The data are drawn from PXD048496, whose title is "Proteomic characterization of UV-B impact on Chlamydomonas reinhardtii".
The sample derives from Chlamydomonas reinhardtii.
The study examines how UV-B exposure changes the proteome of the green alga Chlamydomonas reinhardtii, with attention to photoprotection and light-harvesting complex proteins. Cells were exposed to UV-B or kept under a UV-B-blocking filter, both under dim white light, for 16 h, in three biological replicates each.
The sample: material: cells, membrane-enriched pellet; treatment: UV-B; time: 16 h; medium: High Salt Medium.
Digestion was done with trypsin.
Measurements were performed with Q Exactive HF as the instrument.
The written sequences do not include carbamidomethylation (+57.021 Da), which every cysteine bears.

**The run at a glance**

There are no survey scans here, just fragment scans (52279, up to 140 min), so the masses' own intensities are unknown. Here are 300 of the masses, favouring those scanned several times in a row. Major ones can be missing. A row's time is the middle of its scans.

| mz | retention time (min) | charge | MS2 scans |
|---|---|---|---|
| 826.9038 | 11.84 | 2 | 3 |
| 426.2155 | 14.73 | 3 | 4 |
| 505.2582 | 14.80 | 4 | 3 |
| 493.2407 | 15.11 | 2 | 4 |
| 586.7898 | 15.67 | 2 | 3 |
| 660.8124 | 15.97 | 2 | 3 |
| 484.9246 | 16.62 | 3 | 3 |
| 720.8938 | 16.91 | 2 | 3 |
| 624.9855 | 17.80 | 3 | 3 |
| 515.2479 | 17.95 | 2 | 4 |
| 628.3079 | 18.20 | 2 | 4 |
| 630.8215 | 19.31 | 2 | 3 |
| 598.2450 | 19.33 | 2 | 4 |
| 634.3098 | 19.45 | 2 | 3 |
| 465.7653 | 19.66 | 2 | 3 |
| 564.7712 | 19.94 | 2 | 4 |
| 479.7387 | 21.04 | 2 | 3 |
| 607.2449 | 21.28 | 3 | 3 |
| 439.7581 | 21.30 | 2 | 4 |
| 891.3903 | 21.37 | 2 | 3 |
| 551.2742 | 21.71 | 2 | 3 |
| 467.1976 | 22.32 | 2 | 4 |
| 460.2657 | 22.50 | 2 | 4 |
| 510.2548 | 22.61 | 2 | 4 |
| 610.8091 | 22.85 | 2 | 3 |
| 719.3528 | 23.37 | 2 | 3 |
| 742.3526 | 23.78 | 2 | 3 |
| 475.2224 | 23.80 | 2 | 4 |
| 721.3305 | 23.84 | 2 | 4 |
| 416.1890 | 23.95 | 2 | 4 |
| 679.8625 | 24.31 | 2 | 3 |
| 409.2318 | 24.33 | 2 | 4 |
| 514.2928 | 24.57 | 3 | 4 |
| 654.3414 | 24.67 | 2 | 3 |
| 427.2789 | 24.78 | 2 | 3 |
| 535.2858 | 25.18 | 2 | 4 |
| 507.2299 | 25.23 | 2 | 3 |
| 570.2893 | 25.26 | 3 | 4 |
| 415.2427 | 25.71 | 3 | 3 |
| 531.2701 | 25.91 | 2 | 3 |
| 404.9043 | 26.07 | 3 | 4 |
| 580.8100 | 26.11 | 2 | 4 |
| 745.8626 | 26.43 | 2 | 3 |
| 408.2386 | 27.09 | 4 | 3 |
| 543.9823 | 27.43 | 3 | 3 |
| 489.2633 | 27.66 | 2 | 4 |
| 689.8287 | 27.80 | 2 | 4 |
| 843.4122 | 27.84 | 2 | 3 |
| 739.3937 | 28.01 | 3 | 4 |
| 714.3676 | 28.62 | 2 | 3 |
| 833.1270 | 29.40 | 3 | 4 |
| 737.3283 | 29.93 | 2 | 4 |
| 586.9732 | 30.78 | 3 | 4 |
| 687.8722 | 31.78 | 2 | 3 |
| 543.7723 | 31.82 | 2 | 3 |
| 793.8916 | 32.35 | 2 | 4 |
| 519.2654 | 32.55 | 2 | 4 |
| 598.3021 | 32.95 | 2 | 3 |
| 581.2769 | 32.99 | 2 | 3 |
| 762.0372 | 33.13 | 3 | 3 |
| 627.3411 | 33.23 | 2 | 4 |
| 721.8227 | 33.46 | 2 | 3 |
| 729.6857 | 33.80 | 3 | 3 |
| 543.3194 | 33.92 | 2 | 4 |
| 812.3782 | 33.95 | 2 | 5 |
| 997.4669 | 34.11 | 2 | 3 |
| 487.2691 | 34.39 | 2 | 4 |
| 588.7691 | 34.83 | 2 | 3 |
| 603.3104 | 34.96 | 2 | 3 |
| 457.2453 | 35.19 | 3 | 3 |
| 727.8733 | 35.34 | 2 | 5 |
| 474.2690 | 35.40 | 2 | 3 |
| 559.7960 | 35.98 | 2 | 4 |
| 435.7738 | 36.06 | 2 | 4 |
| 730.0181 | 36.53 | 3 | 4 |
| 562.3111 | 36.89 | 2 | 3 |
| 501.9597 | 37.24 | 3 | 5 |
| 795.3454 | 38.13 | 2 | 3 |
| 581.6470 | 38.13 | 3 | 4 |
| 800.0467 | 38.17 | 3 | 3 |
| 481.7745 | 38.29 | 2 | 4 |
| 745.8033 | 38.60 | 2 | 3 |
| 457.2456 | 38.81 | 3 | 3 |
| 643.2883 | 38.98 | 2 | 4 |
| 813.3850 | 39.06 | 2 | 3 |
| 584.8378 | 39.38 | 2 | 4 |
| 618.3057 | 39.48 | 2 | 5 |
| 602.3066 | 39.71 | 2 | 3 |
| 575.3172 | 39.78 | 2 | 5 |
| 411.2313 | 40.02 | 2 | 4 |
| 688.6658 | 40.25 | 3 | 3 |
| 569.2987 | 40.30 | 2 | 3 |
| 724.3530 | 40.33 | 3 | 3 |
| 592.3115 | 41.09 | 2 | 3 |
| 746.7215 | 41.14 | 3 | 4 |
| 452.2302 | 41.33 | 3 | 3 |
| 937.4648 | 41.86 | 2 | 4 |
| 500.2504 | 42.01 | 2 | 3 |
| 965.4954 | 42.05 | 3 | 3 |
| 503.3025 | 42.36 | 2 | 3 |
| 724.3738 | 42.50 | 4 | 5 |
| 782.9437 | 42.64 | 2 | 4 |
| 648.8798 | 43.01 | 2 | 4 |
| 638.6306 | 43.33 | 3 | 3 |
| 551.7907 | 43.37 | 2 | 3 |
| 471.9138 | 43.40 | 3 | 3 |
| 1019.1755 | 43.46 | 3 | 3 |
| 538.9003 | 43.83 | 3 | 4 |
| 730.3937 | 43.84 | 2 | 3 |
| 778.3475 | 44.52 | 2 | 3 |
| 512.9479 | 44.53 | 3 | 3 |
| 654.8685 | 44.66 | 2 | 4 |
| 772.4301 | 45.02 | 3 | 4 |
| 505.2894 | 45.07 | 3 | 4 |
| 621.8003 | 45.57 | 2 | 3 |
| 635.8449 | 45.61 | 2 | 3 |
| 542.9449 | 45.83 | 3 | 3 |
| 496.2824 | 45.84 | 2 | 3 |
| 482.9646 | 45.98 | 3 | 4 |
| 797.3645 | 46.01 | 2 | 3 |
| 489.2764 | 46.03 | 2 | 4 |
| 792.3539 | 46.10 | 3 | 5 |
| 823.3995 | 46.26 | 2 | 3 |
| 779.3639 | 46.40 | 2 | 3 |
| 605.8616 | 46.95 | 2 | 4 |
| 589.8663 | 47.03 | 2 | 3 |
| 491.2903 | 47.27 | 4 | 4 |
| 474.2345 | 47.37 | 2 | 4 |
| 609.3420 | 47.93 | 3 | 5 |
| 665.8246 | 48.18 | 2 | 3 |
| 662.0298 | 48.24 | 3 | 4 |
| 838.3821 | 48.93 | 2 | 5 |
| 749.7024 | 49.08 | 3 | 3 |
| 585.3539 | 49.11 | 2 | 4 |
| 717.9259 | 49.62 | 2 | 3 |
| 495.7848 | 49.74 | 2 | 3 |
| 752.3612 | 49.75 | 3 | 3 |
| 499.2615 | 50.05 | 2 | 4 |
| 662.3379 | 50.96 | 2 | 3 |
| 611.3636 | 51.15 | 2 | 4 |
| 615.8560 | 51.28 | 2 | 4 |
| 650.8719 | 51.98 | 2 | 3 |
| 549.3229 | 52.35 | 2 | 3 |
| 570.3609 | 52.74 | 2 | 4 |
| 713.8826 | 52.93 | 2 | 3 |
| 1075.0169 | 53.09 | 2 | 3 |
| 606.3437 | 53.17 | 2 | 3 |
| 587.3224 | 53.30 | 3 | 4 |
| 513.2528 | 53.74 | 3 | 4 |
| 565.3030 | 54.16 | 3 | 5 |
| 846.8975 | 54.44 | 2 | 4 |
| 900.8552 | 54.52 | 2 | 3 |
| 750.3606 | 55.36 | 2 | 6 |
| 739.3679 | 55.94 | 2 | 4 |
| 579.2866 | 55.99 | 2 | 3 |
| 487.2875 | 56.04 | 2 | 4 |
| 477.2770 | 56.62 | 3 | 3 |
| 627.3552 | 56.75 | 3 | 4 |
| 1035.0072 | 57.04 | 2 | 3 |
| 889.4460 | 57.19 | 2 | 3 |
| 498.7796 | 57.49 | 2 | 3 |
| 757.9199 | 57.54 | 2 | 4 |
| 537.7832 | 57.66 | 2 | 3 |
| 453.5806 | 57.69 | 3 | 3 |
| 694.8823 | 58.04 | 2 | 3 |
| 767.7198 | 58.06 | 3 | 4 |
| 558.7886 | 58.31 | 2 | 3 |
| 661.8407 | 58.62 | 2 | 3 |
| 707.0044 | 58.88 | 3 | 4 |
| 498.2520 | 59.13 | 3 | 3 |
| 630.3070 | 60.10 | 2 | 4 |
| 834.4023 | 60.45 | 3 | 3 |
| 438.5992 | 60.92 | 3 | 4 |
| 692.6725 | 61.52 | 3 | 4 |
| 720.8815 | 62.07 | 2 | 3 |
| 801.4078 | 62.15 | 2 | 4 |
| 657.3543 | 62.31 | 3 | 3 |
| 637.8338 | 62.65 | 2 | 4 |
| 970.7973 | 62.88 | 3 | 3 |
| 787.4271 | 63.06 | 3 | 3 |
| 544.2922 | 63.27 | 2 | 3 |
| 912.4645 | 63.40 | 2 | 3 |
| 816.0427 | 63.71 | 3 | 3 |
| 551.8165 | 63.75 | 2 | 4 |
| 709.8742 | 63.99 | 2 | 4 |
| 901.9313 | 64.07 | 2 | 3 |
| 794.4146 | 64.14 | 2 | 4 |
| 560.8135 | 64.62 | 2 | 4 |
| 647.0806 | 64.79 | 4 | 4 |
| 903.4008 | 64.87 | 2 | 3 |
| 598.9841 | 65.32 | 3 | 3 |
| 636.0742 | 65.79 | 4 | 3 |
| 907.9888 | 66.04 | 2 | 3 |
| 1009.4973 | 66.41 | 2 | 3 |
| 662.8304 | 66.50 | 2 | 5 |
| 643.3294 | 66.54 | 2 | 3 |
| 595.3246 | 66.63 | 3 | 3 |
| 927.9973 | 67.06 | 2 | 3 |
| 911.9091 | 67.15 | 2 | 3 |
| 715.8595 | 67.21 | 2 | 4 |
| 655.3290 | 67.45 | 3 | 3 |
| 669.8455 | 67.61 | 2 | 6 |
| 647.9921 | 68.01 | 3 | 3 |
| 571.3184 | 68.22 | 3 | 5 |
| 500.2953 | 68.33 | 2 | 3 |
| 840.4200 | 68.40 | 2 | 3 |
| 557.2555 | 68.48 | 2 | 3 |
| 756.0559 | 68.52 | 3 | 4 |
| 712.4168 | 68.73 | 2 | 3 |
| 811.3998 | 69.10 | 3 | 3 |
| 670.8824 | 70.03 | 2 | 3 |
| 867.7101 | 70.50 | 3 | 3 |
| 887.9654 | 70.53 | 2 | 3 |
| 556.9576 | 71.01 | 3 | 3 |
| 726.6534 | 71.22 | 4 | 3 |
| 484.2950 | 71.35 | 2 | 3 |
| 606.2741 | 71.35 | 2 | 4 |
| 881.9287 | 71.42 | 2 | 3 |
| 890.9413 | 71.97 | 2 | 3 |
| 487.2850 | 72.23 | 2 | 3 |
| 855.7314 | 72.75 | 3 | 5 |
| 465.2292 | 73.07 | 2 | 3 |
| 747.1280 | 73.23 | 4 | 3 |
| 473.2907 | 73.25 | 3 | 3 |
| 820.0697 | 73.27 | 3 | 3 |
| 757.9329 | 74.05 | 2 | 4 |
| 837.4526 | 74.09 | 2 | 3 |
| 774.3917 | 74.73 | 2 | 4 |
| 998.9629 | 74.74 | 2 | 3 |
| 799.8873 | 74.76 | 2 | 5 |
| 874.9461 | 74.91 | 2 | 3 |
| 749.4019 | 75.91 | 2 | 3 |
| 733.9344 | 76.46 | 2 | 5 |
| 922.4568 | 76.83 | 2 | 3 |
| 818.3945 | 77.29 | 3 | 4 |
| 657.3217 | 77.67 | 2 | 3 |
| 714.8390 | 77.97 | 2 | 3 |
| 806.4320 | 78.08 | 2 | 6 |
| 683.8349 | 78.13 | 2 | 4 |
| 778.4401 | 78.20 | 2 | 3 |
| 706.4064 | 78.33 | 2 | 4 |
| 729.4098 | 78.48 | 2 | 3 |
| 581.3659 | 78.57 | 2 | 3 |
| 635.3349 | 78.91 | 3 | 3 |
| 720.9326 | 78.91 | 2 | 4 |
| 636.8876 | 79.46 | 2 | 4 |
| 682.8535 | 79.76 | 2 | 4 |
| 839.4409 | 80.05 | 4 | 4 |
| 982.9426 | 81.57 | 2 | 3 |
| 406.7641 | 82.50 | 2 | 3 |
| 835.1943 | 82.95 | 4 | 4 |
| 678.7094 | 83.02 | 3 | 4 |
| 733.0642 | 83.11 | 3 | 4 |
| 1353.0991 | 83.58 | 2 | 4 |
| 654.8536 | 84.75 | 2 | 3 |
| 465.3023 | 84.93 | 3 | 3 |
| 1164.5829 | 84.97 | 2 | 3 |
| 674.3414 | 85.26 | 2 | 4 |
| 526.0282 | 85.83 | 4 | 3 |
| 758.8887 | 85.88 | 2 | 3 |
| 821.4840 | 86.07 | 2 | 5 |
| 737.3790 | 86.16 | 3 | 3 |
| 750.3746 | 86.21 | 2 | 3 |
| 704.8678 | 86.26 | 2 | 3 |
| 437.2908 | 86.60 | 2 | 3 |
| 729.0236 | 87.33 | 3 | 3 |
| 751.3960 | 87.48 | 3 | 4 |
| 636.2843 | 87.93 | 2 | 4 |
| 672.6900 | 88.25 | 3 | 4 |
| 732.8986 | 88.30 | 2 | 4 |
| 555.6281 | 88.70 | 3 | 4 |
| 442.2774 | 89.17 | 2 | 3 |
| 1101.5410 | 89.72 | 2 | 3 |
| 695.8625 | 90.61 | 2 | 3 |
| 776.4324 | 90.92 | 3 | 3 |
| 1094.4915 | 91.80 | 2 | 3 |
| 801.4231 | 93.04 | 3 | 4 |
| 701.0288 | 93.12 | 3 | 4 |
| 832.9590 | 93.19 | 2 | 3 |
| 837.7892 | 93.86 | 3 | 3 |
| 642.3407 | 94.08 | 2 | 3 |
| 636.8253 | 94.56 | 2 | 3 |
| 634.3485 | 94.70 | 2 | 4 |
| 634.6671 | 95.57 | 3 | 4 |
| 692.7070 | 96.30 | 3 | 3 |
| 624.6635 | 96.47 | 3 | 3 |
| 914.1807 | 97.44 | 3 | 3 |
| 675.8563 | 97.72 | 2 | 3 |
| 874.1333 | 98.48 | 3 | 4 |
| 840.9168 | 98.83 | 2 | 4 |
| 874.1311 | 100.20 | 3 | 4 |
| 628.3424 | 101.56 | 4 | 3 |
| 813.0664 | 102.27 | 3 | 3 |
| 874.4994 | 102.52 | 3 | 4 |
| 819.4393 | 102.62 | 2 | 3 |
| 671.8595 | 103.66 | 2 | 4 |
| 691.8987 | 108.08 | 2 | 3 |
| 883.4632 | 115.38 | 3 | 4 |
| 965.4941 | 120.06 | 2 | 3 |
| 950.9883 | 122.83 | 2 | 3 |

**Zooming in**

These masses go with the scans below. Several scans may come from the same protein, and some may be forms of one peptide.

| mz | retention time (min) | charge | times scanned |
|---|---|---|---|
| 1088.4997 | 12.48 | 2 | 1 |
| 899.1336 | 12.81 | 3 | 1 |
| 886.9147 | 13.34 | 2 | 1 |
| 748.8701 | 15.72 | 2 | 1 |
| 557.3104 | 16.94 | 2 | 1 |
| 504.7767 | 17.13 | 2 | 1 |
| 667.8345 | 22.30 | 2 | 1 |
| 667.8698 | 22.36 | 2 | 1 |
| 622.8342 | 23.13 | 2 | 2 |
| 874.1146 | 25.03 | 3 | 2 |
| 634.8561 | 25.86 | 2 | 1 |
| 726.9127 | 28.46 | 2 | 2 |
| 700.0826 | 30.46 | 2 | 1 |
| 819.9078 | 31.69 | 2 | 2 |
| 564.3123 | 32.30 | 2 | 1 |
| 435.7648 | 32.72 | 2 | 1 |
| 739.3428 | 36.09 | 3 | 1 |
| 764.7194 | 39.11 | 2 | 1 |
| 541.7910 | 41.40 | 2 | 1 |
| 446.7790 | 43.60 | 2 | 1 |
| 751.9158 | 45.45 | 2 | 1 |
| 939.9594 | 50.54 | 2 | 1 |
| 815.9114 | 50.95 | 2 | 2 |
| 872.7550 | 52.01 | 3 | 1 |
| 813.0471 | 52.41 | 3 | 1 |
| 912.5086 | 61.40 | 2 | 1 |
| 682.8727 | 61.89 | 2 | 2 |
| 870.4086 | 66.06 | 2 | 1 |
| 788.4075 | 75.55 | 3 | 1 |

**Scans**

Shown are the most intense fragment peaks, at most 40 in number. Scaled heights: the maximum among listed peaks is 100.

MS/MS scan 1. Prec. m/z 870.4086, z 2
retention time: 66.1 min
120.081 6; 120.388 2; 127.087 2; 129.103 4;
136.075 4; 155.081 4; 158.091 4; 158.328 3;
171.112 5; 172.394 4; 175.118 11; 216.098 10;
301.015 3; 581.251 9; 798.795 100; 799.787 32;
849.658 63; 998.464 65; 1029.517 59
Peaks accounted for: none made
Match: no reliable match

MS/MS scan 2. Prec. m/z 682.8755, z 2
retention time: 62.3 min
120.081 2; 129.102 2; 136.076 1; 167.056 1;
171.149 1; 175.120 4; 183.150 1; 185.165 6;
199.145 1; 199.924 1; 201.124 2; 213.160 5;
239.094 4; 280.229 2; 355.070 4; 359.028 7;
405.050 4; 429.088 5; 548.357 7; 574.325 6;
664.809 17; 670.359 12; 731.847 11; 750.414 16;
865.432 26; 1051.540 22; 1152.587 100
Peaks accounted for: 175.120 = y1 +R, 548.357 = y4 +FII, 750.414 = y6 +SD, 865.432 = y7 +D, 1152.587 = y10 +SSL, 213.160 = b2 +VL, 185.165 = a2, 201.124 = internal-LS, 120.081 = imm. F
Match: VLSSLDSDFIIR [highly likely]
Source protein: non-specific serine/threonine protein kinase (CHLRE_05g232750v5, Q6UPR2)

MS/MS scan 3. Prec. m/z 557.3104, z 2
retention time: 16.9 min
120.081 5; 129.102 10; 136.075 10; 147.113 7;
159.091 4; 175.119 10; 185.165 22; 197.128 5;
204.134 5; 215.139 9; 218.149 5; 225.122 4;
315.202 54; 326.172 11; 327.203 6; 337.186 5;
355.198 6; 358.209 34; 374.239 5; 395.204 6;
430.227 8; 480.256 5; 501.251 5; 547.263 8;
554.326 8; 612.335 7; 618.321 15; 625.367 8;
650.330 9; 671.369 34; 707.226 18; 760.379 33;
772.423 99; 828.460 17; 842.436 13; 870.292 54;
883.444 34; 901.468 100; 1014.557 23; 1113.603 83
Peaks accounted for: 147.113 = y1 +K, 218.149 = y2 +A, 315.202 = y3 +P, 430.227 = y4 +D, 671.369 = y7 +LGA, 772.423 = y8 +T, 901.468 = y9 +E, 1014.557 = y10 +L, 129.102 = y1-H2O, 883.444 = y9-H2O, 185.165 = a2, 197.128 = internal-TL-H2O, 215.139 = internal-TL
Match: VLETLGADPAK [almost certain]
Source protein: Clp R domain-containing protein (CHLRE_43g760497v5, A0A2K3CMT5)

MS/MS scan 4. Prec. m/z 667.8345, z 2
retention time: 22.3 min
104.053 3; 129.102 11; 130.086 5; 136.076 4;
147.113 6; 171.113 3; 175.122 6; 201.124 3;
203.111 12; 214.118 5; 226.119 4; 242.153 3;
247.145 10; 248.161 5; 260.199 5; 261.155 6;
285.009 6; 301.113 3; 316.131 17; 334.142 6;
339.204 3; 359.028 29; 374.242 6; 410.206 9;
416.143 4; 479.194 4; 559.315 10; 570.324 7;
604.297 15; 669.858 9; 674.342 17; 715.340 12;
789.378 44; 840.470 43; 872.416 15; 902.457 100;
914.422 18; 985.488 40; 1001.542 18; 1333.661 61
Peaks accounted for: 147.113 = y1 +K, 261.155 = y2 +N, 374.242 = y3 +L, 559.315 = y5 +GQ, 674.342 = y6 +D, 789.378 = y7 +D, 902.457 = y8 +L, 1001.542 = y9 +V, 334.142 = b3 +TTM, 129.102 = y1-H2O, 130.086 = y1-NH3, 316.131 = b3-H2O, 301.113 = internal-DGQ, 416.143 = internal-DDGQ, 104.053 = imm. M
Match: TTMVLDDGQLNK [almost certain]
Source protein: 50S ribosomal protein L31 (CHLRE_08g365400v5, A8J3Z3)

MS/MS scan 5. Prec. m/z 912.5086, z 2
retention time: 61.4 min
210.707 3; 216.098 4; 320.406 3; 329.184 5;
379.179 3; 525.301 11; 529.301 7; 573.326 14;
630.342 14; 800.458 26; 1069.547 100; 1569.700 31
Peaks accounted for: 573.326 = y5, 630.342 = y6 +G, 800.458 = y8 +GI, 1069.547 = y11 +PGD, 216.098 = b2 +SQ, 329.184 = b3 +I, 529.301 = b5 +VT
Match: SQIVTLIPGDGIGPEVTK [highly likely]
Source protein: Isopropylmalate dehydrogenase-like domain-containing protein (CHLRE_17g728800v5, A8J6V1)

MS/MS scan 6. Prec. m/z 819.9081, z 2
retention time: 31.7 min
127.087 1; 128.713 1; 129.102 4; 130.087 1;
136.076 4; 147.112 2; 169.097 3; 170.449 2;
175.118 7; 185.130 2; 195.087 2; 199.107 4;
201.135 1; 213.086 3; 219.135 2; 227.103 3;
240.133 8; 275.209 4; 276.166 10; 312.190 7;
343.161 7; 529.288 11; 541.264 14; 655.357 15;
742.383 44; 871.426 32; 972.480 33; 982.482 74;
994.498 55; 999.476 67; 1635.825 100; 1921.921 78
Peaks accounted for: 175.118 = y1 +R, 276.166 = y2 +T, 655.357 = y5 +HLE, 742.383 = y6 +S, 871.426 = y7 +E, 999.476 = y8 +Q, 199.107 = b2 +[+27.9949]-VA, 312.190 = b3 +L, 541.264 = b5 +ND, 343.161 = internal-LND
Match: [+27.9949]-VALNDVQESHLETR [highly likely]
Source protein: PsbP C-terminal domain-containing protein (CHLRE_07g328200v5, A8IHH9)

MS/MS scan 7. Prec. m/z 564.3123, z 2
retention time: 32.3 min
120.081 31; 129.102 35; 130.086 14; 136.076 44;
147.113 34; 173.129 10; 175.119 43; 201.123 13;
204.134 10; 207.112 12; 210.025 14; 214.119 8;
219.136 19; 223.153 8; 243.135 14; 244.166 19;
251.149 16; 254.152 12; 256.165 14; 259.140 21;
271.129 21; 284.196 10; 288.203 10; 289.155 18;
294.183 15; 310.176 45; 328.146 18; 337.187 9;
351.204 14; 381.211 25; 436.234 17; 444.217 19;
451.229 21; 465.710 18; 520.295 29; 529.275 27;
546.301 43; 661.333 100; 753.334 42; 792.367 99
Peaks accounted for: none made
Match: no reliable match

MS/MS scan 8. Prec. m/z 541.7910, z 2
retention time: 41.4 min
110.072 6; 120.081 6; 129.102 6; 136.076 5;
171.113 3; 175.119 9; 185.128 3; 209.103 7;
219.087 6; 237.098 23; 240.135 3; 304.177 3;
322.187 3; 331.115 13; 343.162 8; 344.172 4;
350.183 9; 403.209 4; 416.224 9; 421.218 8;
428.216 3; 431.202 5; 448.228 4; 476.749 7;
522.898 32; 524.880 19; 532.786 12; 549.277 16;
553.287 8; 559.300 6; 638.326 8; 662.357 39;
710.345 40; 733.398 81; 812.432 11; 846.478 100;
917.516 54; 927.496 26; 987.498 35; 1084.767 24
Peaks accounted for: 175.119 = y1 +R, 448.228 = y3 +SW, 549.277 = y4 +T, 662.357 = y5 +I, 733.398 = y6 +A, 846.478 = y7 +L, 917.516 = y8 +A, 237.098 = b2 +[+27.9949]-HA, 350.183 = b3 +L, 421.218 = b4 +A, 344.172 = y2-NH3, 431.202 = y3-NH3, 219.087 = b2-H2O, 403.209 = b4-H2O, 209.103 = a2, 322.187 = a3, 532.786 = precursor-H2O^2+, 185.128 = internal-AL, 110.072 = imm. H
Match: [+27.9949]-HALAITSWR [highly likely]
Source protein: PsbP C-terminal domain-containing protein (CHLRE_07g328200v5, A8IHH9)

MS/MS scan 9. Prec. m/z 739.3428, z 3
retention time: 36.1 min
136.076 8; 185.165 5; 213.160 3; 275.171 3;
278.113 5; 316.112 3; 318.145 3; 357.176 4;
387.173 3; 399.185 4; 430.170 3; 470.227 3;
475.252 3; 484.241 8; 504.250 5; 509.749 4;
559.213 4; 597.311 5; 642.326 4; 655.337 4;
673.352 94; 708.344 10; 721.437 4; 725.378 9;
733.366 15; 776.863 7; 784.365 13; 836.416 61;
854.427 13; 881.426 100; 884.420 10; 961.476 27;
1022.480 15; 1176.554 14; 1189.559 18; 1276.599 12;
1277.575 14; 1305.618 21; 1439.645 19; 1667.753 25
Peaks accounted for: 784.365 = y6, 881.426 = y7 +P, 509.749 = y8^2+ +H, 1189.559 = y10 +GN, 1276.599 = y11 +S, 1439.645 = y12 +Y, 776.863 = y13^2+ +I, 1667.753 = y14 +D, 1022.480 = y17^2+ +YNV, 318.145 = b3-H2O, 136.076 = imm. Y
Match: ATYNVDIYSGNHPFYQGNR [almost certain]
Source protein: 50S ribosomal protein L31 (CHLRE_08g365400v5, A8J3Z3)

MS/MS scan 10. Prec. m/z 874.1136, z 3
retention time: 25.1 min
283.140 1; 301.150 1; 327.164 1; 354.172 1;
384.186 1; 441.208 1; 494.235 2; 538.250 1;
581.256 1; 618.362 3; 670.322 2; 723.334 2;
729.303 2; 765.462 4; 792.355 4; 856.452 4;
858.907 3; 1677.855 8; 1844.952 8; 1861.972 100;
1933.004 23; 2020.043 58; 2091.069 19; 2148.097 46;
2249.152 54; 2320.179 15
Peaks accounted for: 765.462 = y7, 618.362 = y12^2+, 1861.972 = y18, 1933.004 = y19 +A, 2020.043 = y20 +S, 2091.069 = y21 +A, 2148.097 = y22 +G, 2249.152 = y23 +T, 2320.179 = y24 +A, 301.150 = b4, 1844.952 = y18-NH3, 283.140 = b4-H2O, 354.172 = b5-H2O, 327.164 = internal-ASAP
Match: AAGTATGASAPSPSEEGVGTRPPSLPVR [highly likely]
Source protein: ER membrane protein complex subunit 10 (CHLRE_14g618950v5, A0A2K3CXT6)

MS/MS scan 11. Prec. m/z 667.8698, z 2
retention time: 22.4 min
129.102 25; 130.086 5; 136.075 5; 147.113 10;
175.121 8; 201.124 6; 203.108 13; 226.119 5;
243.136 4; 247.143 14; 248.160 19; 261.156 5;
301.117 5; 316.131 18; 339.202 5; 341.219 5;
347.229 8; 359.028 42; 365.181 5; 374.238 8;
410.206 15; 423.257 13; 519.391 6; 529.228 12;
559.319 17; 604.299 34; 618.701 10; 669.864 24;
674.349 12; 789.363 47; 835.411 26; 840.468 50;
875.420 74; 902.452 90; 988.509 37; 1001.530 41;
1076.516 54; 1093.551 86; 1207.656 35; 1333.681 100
Peaks accounted for: 147.113 = y1 +K, 248.160 = y2 +T, 347.229 = y3 +V, 1093.551 = y9, 875.420 = b7, 988.509 = b8 +L, 129.102 = y1-H2O, 130.086 = y1-NH3, 1076.516 = y9-NH3
Match: KLEEFNNLVTK [almost certain]
Source protein: Uncharacterized protein (CHLRE_16g680000v5, A8J3U9)
Another precursor seems to contribute: TTMVLDDGQLNK, charge 2, m/z 667.83; its peaks: 261.156 = y2, 374.238 = y3, 559.319 = y5, 674.349 = y6, 902.452 = y8, 1001.530 = y9

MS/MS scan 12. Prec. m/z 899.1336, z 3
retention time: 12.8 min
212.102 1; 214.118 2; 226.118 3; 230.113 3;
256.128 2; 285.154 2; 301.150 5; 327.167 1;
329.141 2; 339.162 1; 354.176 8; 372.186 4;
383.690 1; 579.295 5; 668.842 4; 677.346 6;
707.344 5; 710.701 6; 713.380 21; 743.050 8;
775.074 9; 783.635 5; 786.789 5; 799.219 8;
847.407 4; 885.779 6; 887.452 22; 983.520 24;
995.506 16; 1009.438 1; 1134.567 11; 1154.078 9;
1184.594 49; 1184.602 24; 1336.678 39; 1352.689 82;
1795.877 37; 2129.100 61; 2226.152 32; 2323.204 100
Peaks accounted for: 713.380 = y7, 995.506 = y10 +PGQ, 2129.100 = y21, 2226.152 = y22 +P, 2323.204 = y23 +P, 230.113 = b3 +SAA, 301.150 = b4 +A, 372.186 = b5 +A, 212.102 = b3-H2O, 354.176 = b5-H2O, 214.118 = internal-AAA, 285.154 = internal-NVA
Match: SAAAAPPPPSNVAQSPQKPGQPPSTPSK with an M+1 precursor [highly likely]
Source protein: Kinesin associated protein (KAP, Q5G8B9)

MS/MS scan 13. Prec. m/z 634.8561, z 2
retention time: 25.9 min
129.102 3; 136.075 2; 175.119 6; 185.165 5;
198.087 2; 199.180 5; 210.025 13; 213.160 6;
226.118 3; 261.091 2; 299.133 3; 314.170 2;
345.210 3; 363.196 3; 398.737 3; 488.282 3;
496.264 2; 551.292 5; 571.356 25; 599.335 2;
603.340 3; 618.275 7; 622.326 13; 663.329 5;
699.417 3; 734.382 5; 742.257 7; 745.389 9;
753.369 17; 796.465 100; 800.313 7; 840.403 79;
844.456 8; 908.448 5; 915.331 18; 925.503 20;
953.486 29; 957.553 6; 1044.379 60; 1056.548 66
Peaks accounted for: 175.119 = y1 +R, 571.356 = y5, 699.417 = y6 +Q, 796.465 = y7 +P, 398.737 = y7^2+, 925.503 = y8 +E, 1056.548 = y9 +M, 213.160 = b2 +LV, 185.165 = a2, 226.118 = internal-PQ, 261.091 = internal-ME
Match: LVMEPQPVTVR [almost certain]
Source protein: Pherophorin domain-containing protein (CHLRE_17g705500v5, A0A2K3CP83)
Another precursor seems to contribute: GSATLSMAYAAAR, charge 2, m/z 635.32; its peaks: 551.292 = y5, 622.326 = y6, 753.369 = y7, 840.403 = y8, 953.486 = y9

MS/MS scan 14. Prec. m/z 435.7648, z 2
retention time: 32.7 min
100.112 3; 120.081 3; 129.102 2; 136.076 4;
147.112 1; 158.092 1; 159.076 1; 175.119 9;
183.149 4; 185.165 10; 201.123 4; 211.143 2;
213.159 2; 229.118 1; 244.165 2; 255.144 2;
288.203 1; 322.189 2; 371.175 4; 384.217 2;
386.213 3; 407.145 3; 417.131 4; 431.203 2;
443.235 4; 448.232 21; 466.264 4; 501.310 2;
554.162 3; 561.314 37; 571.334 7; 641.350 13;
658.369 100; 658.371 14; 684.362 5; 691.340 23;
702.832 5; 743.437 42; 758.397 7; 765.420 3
Peaks accounted for: 175.119 = y1 +R, 288.203 = y2 +L, 448.232 = y3 +C, 561.314 = y4 +L, 658.371 = y5 +P, 213.159 = b2 +VI, 158.092 = y1-NH3, 431.203 = y3-NH3, 641.350 = y5-NH3, 185.165 = a2, 371.175 = internal-PLC
Match: VIPLCLR [almost certain]
Source protein: Magnesium-chelatase subunit ChlI, chloroplastic (CHLI, Q94FT3)

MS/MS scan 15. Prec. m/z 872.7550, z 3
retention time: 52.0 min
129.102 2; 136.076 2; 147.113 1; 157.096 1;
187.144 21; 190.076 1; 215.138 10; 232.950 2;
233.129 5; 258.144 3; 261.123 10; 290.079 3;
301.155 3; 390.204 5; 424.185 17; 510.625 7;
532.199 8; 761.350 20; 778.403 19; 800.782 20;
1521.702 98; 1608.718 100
Peaks accounted for: 147.113 = y1 +K, 390.204 = y3 +NE, 778.403 = y6 +KPY, 1521.702 = y12, 761.350 = y12^2+, 1608.718 = y13 +S, 215.138 = b2 +TI, 129.102 = y1-H2O, 258.144 = y2-H2O, 187.144 = a2, 157.096 = internal-VG, 233.129 = internal-PY-CO, 261.123 = internal-PY, 290.079 = internal-CE, 424.185 = internal-PYY, 136.076 = imm. Y
Match: TIVGTPYYLSPELCEDKPYNEK [highly likely]
Source protein: non-specific serine/threonine protein kinase (CHLRE_05g232750v5, Q6UPR2)

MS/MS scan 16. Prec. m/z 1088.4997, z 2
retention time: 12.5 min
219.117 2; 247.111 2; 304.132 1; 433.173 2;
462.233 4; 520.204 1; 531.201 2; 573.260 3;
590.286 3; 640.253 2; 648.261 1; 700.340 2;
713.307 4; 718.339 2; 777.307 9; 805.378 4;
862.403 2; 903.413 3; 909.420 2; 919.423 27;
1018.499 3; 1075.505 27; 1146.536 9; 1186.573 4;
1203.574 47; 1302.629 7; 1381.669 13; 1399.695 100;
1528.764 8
Peaks accounted for: 462.233 = y5, 590.286 = y6 +Q, 718.339 = y7 +Q, 805.378 = y8 +S, 862.403 = y9 +G, 919.423 = y10 +G, 1018.499 = y11 +V, 1075.505 = y12 +G, 1146.536 = y13 +A, 1203.574 = y14 +G, 1302.629 = y15 +V, 1399.695 = y16 +P, 700.340 = y16^2+, 1528.764 = y17 +E, 247.111 = b2 +M[+15.9949]V, 304.132 = b3 +G, 433.173 = b4 +E, 520.204 = b5 +S, 648.261 = b6 +Q, 777.307 = b7 +E, 573.260 = y6-NH3, 1381.669 = y16-H2O, 713.307 = b7-CH4SO, 219.117 = a2
Match: M[+15.9949]VGESQEPVGAGVGGSQQGGSNK [almost certain]
Source protein: Clp R domain-containing protein (CHLRE_43g760497v5, A0A2K3CMT5)

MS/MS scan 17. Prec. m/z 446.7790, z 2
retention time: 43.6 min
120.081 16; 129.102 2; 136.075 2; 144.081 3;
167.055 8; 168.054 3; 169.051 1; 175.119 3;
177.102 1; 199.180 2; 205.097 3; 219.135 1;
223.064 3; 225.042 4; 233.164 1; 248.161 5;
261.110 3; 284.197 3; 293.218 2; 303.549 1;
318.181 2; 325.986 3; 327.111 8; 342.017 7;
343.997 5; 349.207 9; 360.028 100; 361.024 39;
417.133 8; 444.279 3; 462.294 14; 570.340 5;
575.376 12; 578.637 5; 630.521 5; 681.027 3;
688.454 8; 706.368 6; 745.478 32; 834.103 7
Peaks accounted for: 248.161 = y2 +TK, 349.207 = y3 +T, 462.294 = y4 +L, 575.376 = y5 +I, 688.454 = y6 +L, 745.478 = y7 +G, 205.097 = b2 +FG, 318.181 = b3 +L, 129.102 = y1-H2O, 444.279 = y4-H2O, 177.102 = a2, 284.197 = internal-GLI, 120.081 = imm. F
Match: FGLILTTK [almost certain]
Source protein: Uncharacterized protein (CHLRE_03g167250v5, A0A2K3DWU0)

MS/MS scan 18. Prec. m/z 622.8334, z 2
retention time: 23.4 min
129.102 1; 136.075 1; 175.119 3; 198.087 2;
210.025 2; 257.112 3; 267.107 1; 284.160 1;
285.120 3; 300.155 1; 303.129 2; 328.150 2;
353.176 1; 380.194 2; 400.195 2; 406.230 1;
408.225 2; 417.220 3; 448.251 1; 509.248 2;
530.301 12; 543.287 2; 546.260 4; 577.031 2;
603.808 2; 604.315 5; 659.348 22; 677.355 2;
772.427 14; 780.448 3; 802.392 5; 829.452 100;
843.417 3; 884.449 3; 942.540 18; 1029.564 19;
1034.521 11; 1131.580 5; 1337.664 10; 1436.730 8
Peaks accounted for: 175.119 = y1 +R, 417.220 = y3 +QN, 530.301 = y4 +I, 659.348 = y5 +E, 772.427 = y6 +L, 829.452 = y7 +G, 942.540 = y8 +L, 1029.564 = y9 +S, 303.129 = b4, 400.195 = y3-NH3, 198.087 = b3-H2O, 285.120 = b4-H2O, 300.155 = internal-GLE
Match: GSASLGLEIQNR [almost certain]
Source protein: Coenzyme Q-binding protein COQ10 START domain-containing protein (CHLRE_14g616250v5, A0A2K3CXL6)

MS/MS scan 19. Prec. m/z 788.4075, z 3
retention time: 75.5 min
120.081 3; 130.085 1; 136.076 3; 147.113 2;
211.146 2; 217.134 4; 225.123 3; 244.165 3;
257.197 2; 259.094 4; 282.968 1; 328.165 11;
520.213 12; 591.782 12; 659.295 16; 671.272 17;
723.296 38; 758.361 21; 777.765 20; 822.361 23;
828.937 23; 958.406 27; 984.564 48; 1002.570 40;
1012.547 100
Peaks accounted for: 147.113 = y1 +K, 723.296 = y6, 822.361 = y7 +V, 1012.547 = b9, 130.085 = y1-NH3, 520.213 = y4-H2O, 659.295 = y6-CH4SO, 225.123 = b2-H2O, 984.564 = a9, 211.146 = internal-PI, 120.081 = imm. F
Match: ELGQARPIFPFTAIVGQDEM[+15.9949]K [about even]
Source protein: Magnesium-chelatase subunit ChlI, chloroplastic (CHLI, Q94FT3), if the peptide is right

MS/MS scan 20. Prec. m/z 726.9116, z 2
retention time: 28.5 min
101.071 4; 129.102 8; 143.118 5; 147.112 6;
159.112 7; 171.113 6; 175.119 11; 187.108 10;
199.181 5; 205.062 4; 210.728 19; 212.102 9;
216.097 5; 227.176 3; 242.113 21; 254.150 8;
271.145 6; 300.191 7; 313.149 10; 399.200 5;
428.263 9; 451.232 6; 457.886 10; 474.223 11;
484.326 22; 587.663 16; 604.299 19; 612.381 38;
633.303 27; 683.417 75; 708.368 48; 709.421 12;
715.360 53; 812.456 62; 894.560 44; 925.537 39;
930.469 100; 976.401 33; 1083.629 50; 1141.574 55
Peaks accounted for: 175.119 = y1 +R, 484.326 = y4 +PVL, 612.381 = y6 +GA, 683.417 = y7 +A, 812.456 = y8 +E, 925.537 = y9 +L, 1083.629 = y11 +GT, 171.113 = b2 +AV, 143.118 = a2, 101.071 = imm. Q
Match: AVAQGTLEAGAPVLR [almost certain]
Source protein: Uncharacterized protein (CHLRE_03g167250v5, A0A2K3DWU0)

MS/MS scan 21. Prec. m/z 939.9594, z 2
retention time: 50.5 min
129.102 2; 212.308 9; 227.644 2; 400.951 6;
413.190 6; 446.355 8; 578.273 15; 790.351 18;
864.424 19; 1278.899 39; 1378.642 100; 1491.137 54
Peaks accounted for: 578.273 = y5, 790.351 = y7 +PD, 1378.642 = y12
Match: LSGLEPLNYTPDASNMR with an M+1 precursor [about even]
Source protein: methionine synthase (CHLRE_06g250902v5, A0A2K3DLZ7), if the peptide is right

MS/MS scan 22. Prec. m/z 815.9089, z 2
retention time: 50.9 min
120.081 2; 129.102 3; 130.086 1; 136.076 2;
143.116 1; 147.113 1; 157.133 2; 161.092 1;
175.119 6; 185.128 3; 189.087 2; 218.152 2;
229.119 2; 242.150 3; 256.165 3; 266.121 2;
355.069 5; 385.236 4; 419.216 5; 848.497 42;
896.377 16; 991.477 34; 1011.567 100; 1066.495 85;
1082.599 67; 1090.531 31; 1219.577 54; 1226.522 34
Peaks accounted for: 175.119 = y1 +R, 848.497 = y7, 1011.567 = y8 +Y, 1082.599 = y9 +A, 189.087 = b2 +TS, 161.092 = a2, 242.150 = internal-QL, 120.081 = imm. F, 136.076 = imm. Y
Match: TSGSDTAYSFQLVVR [highly likely]
Source protein: Pherophorin domain-containing protein (CHLRE_06g272250v5, A0A2K3DNE7)

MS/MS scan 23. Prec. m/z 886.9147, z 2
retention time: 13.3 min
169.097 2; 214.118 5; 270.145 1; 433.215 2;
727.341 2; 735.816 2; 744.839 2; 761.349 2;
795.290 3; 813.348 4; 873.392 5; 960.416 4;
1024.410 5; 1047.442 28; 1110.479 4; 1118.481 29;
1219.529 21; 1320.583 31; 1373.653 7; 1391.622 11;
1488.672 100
Peaks accounted for: 433.215 = y5, 873.392 = y8 +YNY, 960.416 = y9 +S, 1047.442 = y10 +S, 1118.481 = y11 +A, 1219.529 = y12 +T, 1320.583 = y13 +T, 1391.622 = y14 +A, 1488.672 = y15 +P, 744.839 = y15^2+, 214.118 = b3 +AAA, 169.097 = internal-AP, 270.145 = internal-PAT
Match: AAAAPATTASSYNYGGGSR [almost certain]
Source protein: Uncharacterized protein (CHLRE_14g626500v5, A0A2K3CYC1)

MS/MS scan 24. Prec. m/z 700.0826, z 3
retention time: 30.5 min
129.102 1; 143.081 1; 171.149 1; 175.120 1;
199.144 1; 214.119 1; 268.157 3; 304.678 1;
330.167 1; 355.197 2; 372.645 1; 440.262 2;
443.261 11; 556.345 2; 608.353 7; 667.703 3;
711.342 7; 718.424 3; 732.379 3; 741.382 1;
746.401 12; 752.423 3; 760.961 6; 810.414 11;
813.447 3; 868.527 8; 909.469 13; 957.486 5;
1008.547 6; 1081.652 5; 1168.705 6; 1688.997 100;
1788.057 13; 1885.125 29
Peaks accounted for: 175.120 = y1 +R, 440.262 = y4 +PAP, 608.353 = y6 +PA, 304.678 = y6^2+, 1168.705 = y12, 760.961 = y15^2+ +PVR, 1688.997 = y17 +PA, 1788.057 = y18 +V, 1885.125 = y19 +P, 143.081 = b2 +AA, 214.119 = b3 +A
Match: AAAPVPAPVRPVPAPVPAPAPR [highly likely]
Source protein: Uncharacterized protein (CHLRE_14g626500v5, A0A2K3CYC1)

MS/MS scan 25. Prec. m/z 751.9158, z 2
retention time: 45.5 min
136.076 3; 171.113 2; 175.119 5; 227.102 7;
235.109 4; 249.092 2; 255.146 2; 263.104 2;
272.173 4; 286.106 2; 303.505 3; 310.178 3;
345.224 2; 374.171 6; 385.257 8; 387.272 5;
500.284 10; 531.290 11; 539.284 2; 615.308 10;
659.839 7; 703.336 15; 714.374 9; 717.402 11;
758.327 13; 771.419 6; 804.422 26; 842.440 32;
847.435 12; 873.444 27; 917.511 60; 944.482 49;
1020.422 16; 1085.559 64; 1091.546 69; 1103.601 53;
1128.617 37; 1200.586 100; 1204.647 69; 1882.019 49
Peaks accounted for: 175.119 = y1 +R, 387.272 = y3 +IV, 717.402 = y6 +QSD, 804.422 = y7 +S, 917.511 = y8 +I, 1103.601 = y10 +SV, 1204.647 = y11 +T, 500.284 = y9-NH3^2+
Match: GGAITSVISQSDIVR [almost certain]
Source protein: CBS domain-containing protein (CHLRE_11g467541v5, A0A2K3D779)
Another precursor seems to contribute: GLMDGSVQVDDIPR, charge 2, m/z 751.37; its peaks: 171.113 = b2, 272.173 = y2, 385.257 = y3, 615.308 = y5, 714.374 = y6, 842.440 = y7, 1085.559 = y10, 1200.586 = y11

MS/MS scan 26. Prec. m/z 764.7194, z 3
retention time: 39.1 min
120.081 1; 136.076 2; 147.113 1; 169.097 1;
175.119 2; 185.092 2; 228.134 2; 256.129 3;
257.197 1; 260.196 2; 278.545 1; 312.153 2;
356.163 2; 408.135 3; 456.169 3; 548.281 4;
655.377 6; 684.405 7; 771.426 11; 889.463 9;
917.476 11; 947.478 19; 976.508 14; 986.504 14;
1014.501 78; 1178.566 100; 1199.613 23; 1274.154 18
Peaks accounted for: none made
Match: unassigned

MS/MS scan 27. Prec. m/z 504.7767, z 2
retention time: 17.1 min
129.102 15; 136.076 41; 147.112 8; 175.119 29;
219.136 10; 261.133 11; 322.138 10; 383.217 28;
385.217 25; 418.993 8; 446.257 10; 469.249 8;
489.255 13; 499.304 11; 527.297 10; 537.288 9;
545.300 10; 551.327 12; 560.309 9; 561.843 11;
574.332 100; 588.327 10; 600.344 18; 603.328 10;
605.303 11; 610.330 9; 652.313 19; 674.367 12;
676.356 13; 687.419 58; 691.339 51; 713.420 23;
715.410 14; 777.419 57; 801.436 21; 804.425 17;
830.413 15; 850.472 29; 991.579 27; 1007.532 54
Peaks accounted for: 175.119 = y1 +R, 574.332 = y6, 687.419 = y7 +L, 850.472 = y8 +Y, 322.138 = b3 +SAY, 136.076 = imm. Y
Match: SAYLAGVATR [more likely than not]
Source protein: Heterogeneous nuclear ribonucleoprotein Q acidic domain-containing protein (CHLRE_10g437450v5, A0A2K3DAA3), if the peptide is right

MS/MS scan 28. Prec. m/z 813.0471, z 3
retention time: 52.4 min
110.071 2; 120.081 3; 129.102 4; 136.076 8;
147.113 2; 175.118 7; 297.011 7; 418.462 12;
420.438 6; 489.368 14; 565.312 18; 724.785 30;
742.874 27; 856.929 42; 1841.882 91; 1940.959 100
Peaks accounted for: 175.118 = y1 +R, 742.874 = y13^2+, 856.929 = y15^2+ +VE, 1841.882 = y16 +E, 1940.959 = y17 +V, 136.076 = imm. Y
Match: DSYMVEVEVAEDEPEDVAVRR [highly likely]
Source protein: Uncharacterized protein (CHLRE_01g017300v5, A8HPN4)

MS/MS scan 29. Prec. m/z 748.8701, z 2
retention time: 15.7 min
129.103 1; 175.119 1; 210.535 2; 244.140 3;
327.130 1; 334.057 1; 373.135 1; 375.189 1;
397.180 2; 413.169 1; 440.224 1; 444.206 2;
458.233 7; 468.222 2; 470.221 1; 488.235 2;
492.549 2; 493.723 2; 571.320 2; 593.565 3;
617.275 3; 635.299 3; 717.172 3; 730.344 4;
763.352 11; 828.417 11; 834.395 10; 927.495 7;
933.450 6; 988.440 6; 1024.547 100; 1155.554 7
Peaks accounted for: 175.119 = y1 +R, 458.233 = y4 +PGE, 571.320 = y5 +L, 828.417 = y7 +EQ, 927.495 = y8 +V, 1024.547 = y9 +P, 440.224 = y4-H2O, 327.130 = b4-H2O
Match: GTGEQPVEQLPGER [highly likely]
Source protein: RING-type domain-containing protein (CHLRE_03g185100v5, A0A2K3DY08)

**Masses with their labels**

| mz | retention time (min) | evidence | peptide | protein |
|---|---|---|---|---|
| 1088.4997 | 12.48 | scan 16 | M[+15.9949]VGESQEPVGAGVGGSQQGGSNK | Clp R domain-containing protein (A0A2K3CMT5) |
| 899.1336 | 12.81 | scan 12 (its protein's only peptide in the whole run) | SAAAAPPPPSNVAQSPQKPGQPPSTPSK with an M+1 precursor | KAP (rests on one peptide) |
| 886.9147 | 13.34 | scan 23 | AAAAPATTASSYNYGGGSR | Uncharacterized protein (A0A2K3CYC1) |
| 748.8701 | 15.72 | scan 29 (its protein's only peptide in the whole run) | GTGEQPVEQLPGER | RING-type domain-containing protein (A0A2K3DY08) (rests on one peptide) |
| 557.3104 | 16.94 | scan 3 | VLETLGADPAK | Clp R domain-containing protein (A0A2K3CMT5) |
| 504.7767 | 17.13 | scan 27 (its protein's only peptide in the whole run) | SAYLAGVATR (uncertain) | Heterogeneous nuclear ribonucleoprotein Q acidic domain-containing protein (A0A2K3DAA3), if the peptide is right (rests on one peptide) |
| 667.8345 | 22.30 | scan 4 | TTMVLDDGQLNK | 50S ribosomal protein L31 (A8J3Z3) |
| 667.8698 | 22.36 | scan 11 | KLEEFNNLVTK | Uncharacterized protein (A8J3U9) |
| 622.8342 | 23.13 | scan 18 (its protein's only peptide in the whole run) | GSASLGLEIQNR | Coenzyme Q-binding protein COQ10 START domain-containing protein (A0A2K3CXL6) (rests on one peptide) |
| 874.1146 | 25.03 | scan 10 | AAGTATGASAPSPSEEGVGTRPPSLPVR | ER membrane protein complex subunit 10 (A0A2K3CXT6) |
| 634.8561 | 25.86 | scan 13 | LVMEPQPVTVR | Pherophorin domain-containing protein (A0A2K3CP83) |
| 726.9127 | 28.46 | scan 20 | AVAQGTLEAGAPVLR | Uncharacterized protein (A0A2K3DWU0) |
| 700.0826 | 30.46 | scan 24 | AAAPVPAPVRPVPAPVPAPAPR | Uncharacterized protein (A0A2K3CYC1) |
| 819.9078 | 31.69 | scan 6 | [+27.9949]-VALNDVQESHLETR | PsbP C-terminal domain-containing protein (A8IHH9) |
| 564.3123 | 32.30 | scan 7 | no label | - |
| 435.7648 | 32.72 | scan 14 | VIPLCLR | CHLI |
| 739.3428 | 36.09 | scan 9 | ATYNVDIYSGNHPFYQGNR | 50S ribosomal protein L31 (A8J3Z3) |
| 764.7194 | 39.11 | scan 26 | no label | - |
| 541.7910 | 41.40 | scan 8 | [+27.9949]-HALAITSWR | PsbP C-terminal domain-containing protein (A8IHH9) |
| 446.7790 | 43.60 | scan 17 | FGLILTTK | Uncharacterized protein (A0A2K3DWU0) |
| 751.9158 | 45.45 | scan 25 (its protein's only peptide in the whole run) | GGAITSVISQSDIVR | CBS domain-containing protein (A0A2K3D779) (rests on one peptide) |
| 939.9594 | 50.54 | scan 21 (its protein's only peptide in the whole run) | LSGLEPLNYTPDASNMR with an M+1 precursor (uncertain) | methionine synthase (A0A2K3DLZ7), if the peptide is right (rests on one peptide) |
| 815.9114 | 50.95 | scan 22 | TSGSDTAYSFQLVVR | Pherophorin domain-containing protein (A0A2K3DNE7) |
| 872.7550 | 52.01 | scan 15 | TIVGTPYYLSPELCEDKPYNEK | non-specific serine/threonine protein kinase (Q6UPR2) |
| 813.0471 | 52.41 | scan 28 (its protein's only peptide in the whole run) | DSYMVEVEVAEDEPEDVAVRR | Uncharacterized protein (A8HPN4) (rests on one peptide) |
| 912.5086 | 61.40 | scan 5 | SQIVTLIPGDGIGPEVTK | Isopropylmalate dehydrogenase-like domain-containing protein (A8J6V1) |
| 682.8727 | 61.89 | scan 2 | VLSSLDSDFIIR | non-specific serine/threonine protein kinase (Q6UPR2) |
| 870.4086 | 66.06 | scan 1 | no label | - |
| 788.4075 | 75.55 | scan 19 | ELGQARPIFPFTAIVGQDEM[+15.9949]K (uncertain) | CHLI, if the peptide is right |

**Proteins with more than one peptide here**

- Scans 2 and 15: 2 peptides of non-specific serine/threonine protein kinase (CHLRE_05g232750v5, Q6UPR2). These scans cover residues 59-70 and 166-187 of its 525 residues.
- Scans 3 and 16: 2 peptides of Clp R domain-containing protein (CHLRE_43g760497v5, A0A2K3CMT5). These scans cover residues 196-206 and 214-236 of its 271 residues.
- Scans 4 and 9: 2 peptides of 50S ribosomal protein L31 (CHLRE_08g365400v5, A8J3Z3). These scans cover residues 64-94 of its 136 residues.
- Scans 6 and 8: 2 peptides of PsbP C-terminal domain-containing protein (CHLRE_07g328200v5, A8IHH9). These scans cover residues 200-213 and 241-249 of its 304 residues.
- Scans 17 and 20: 2 peptides of Uncharacterized protein (CHLRE_03g167250v5, A0A2K3DWU0). These scans cover residues 142-156 and 434-441 of its 499 residues.
- Scans 23 and 24: 2 peptides of Uncharacterized protein (CHLRE_14g626500v5, A0A2K3CYC1). These scans cover residues 223-244 and 252-270 of its 634 residues.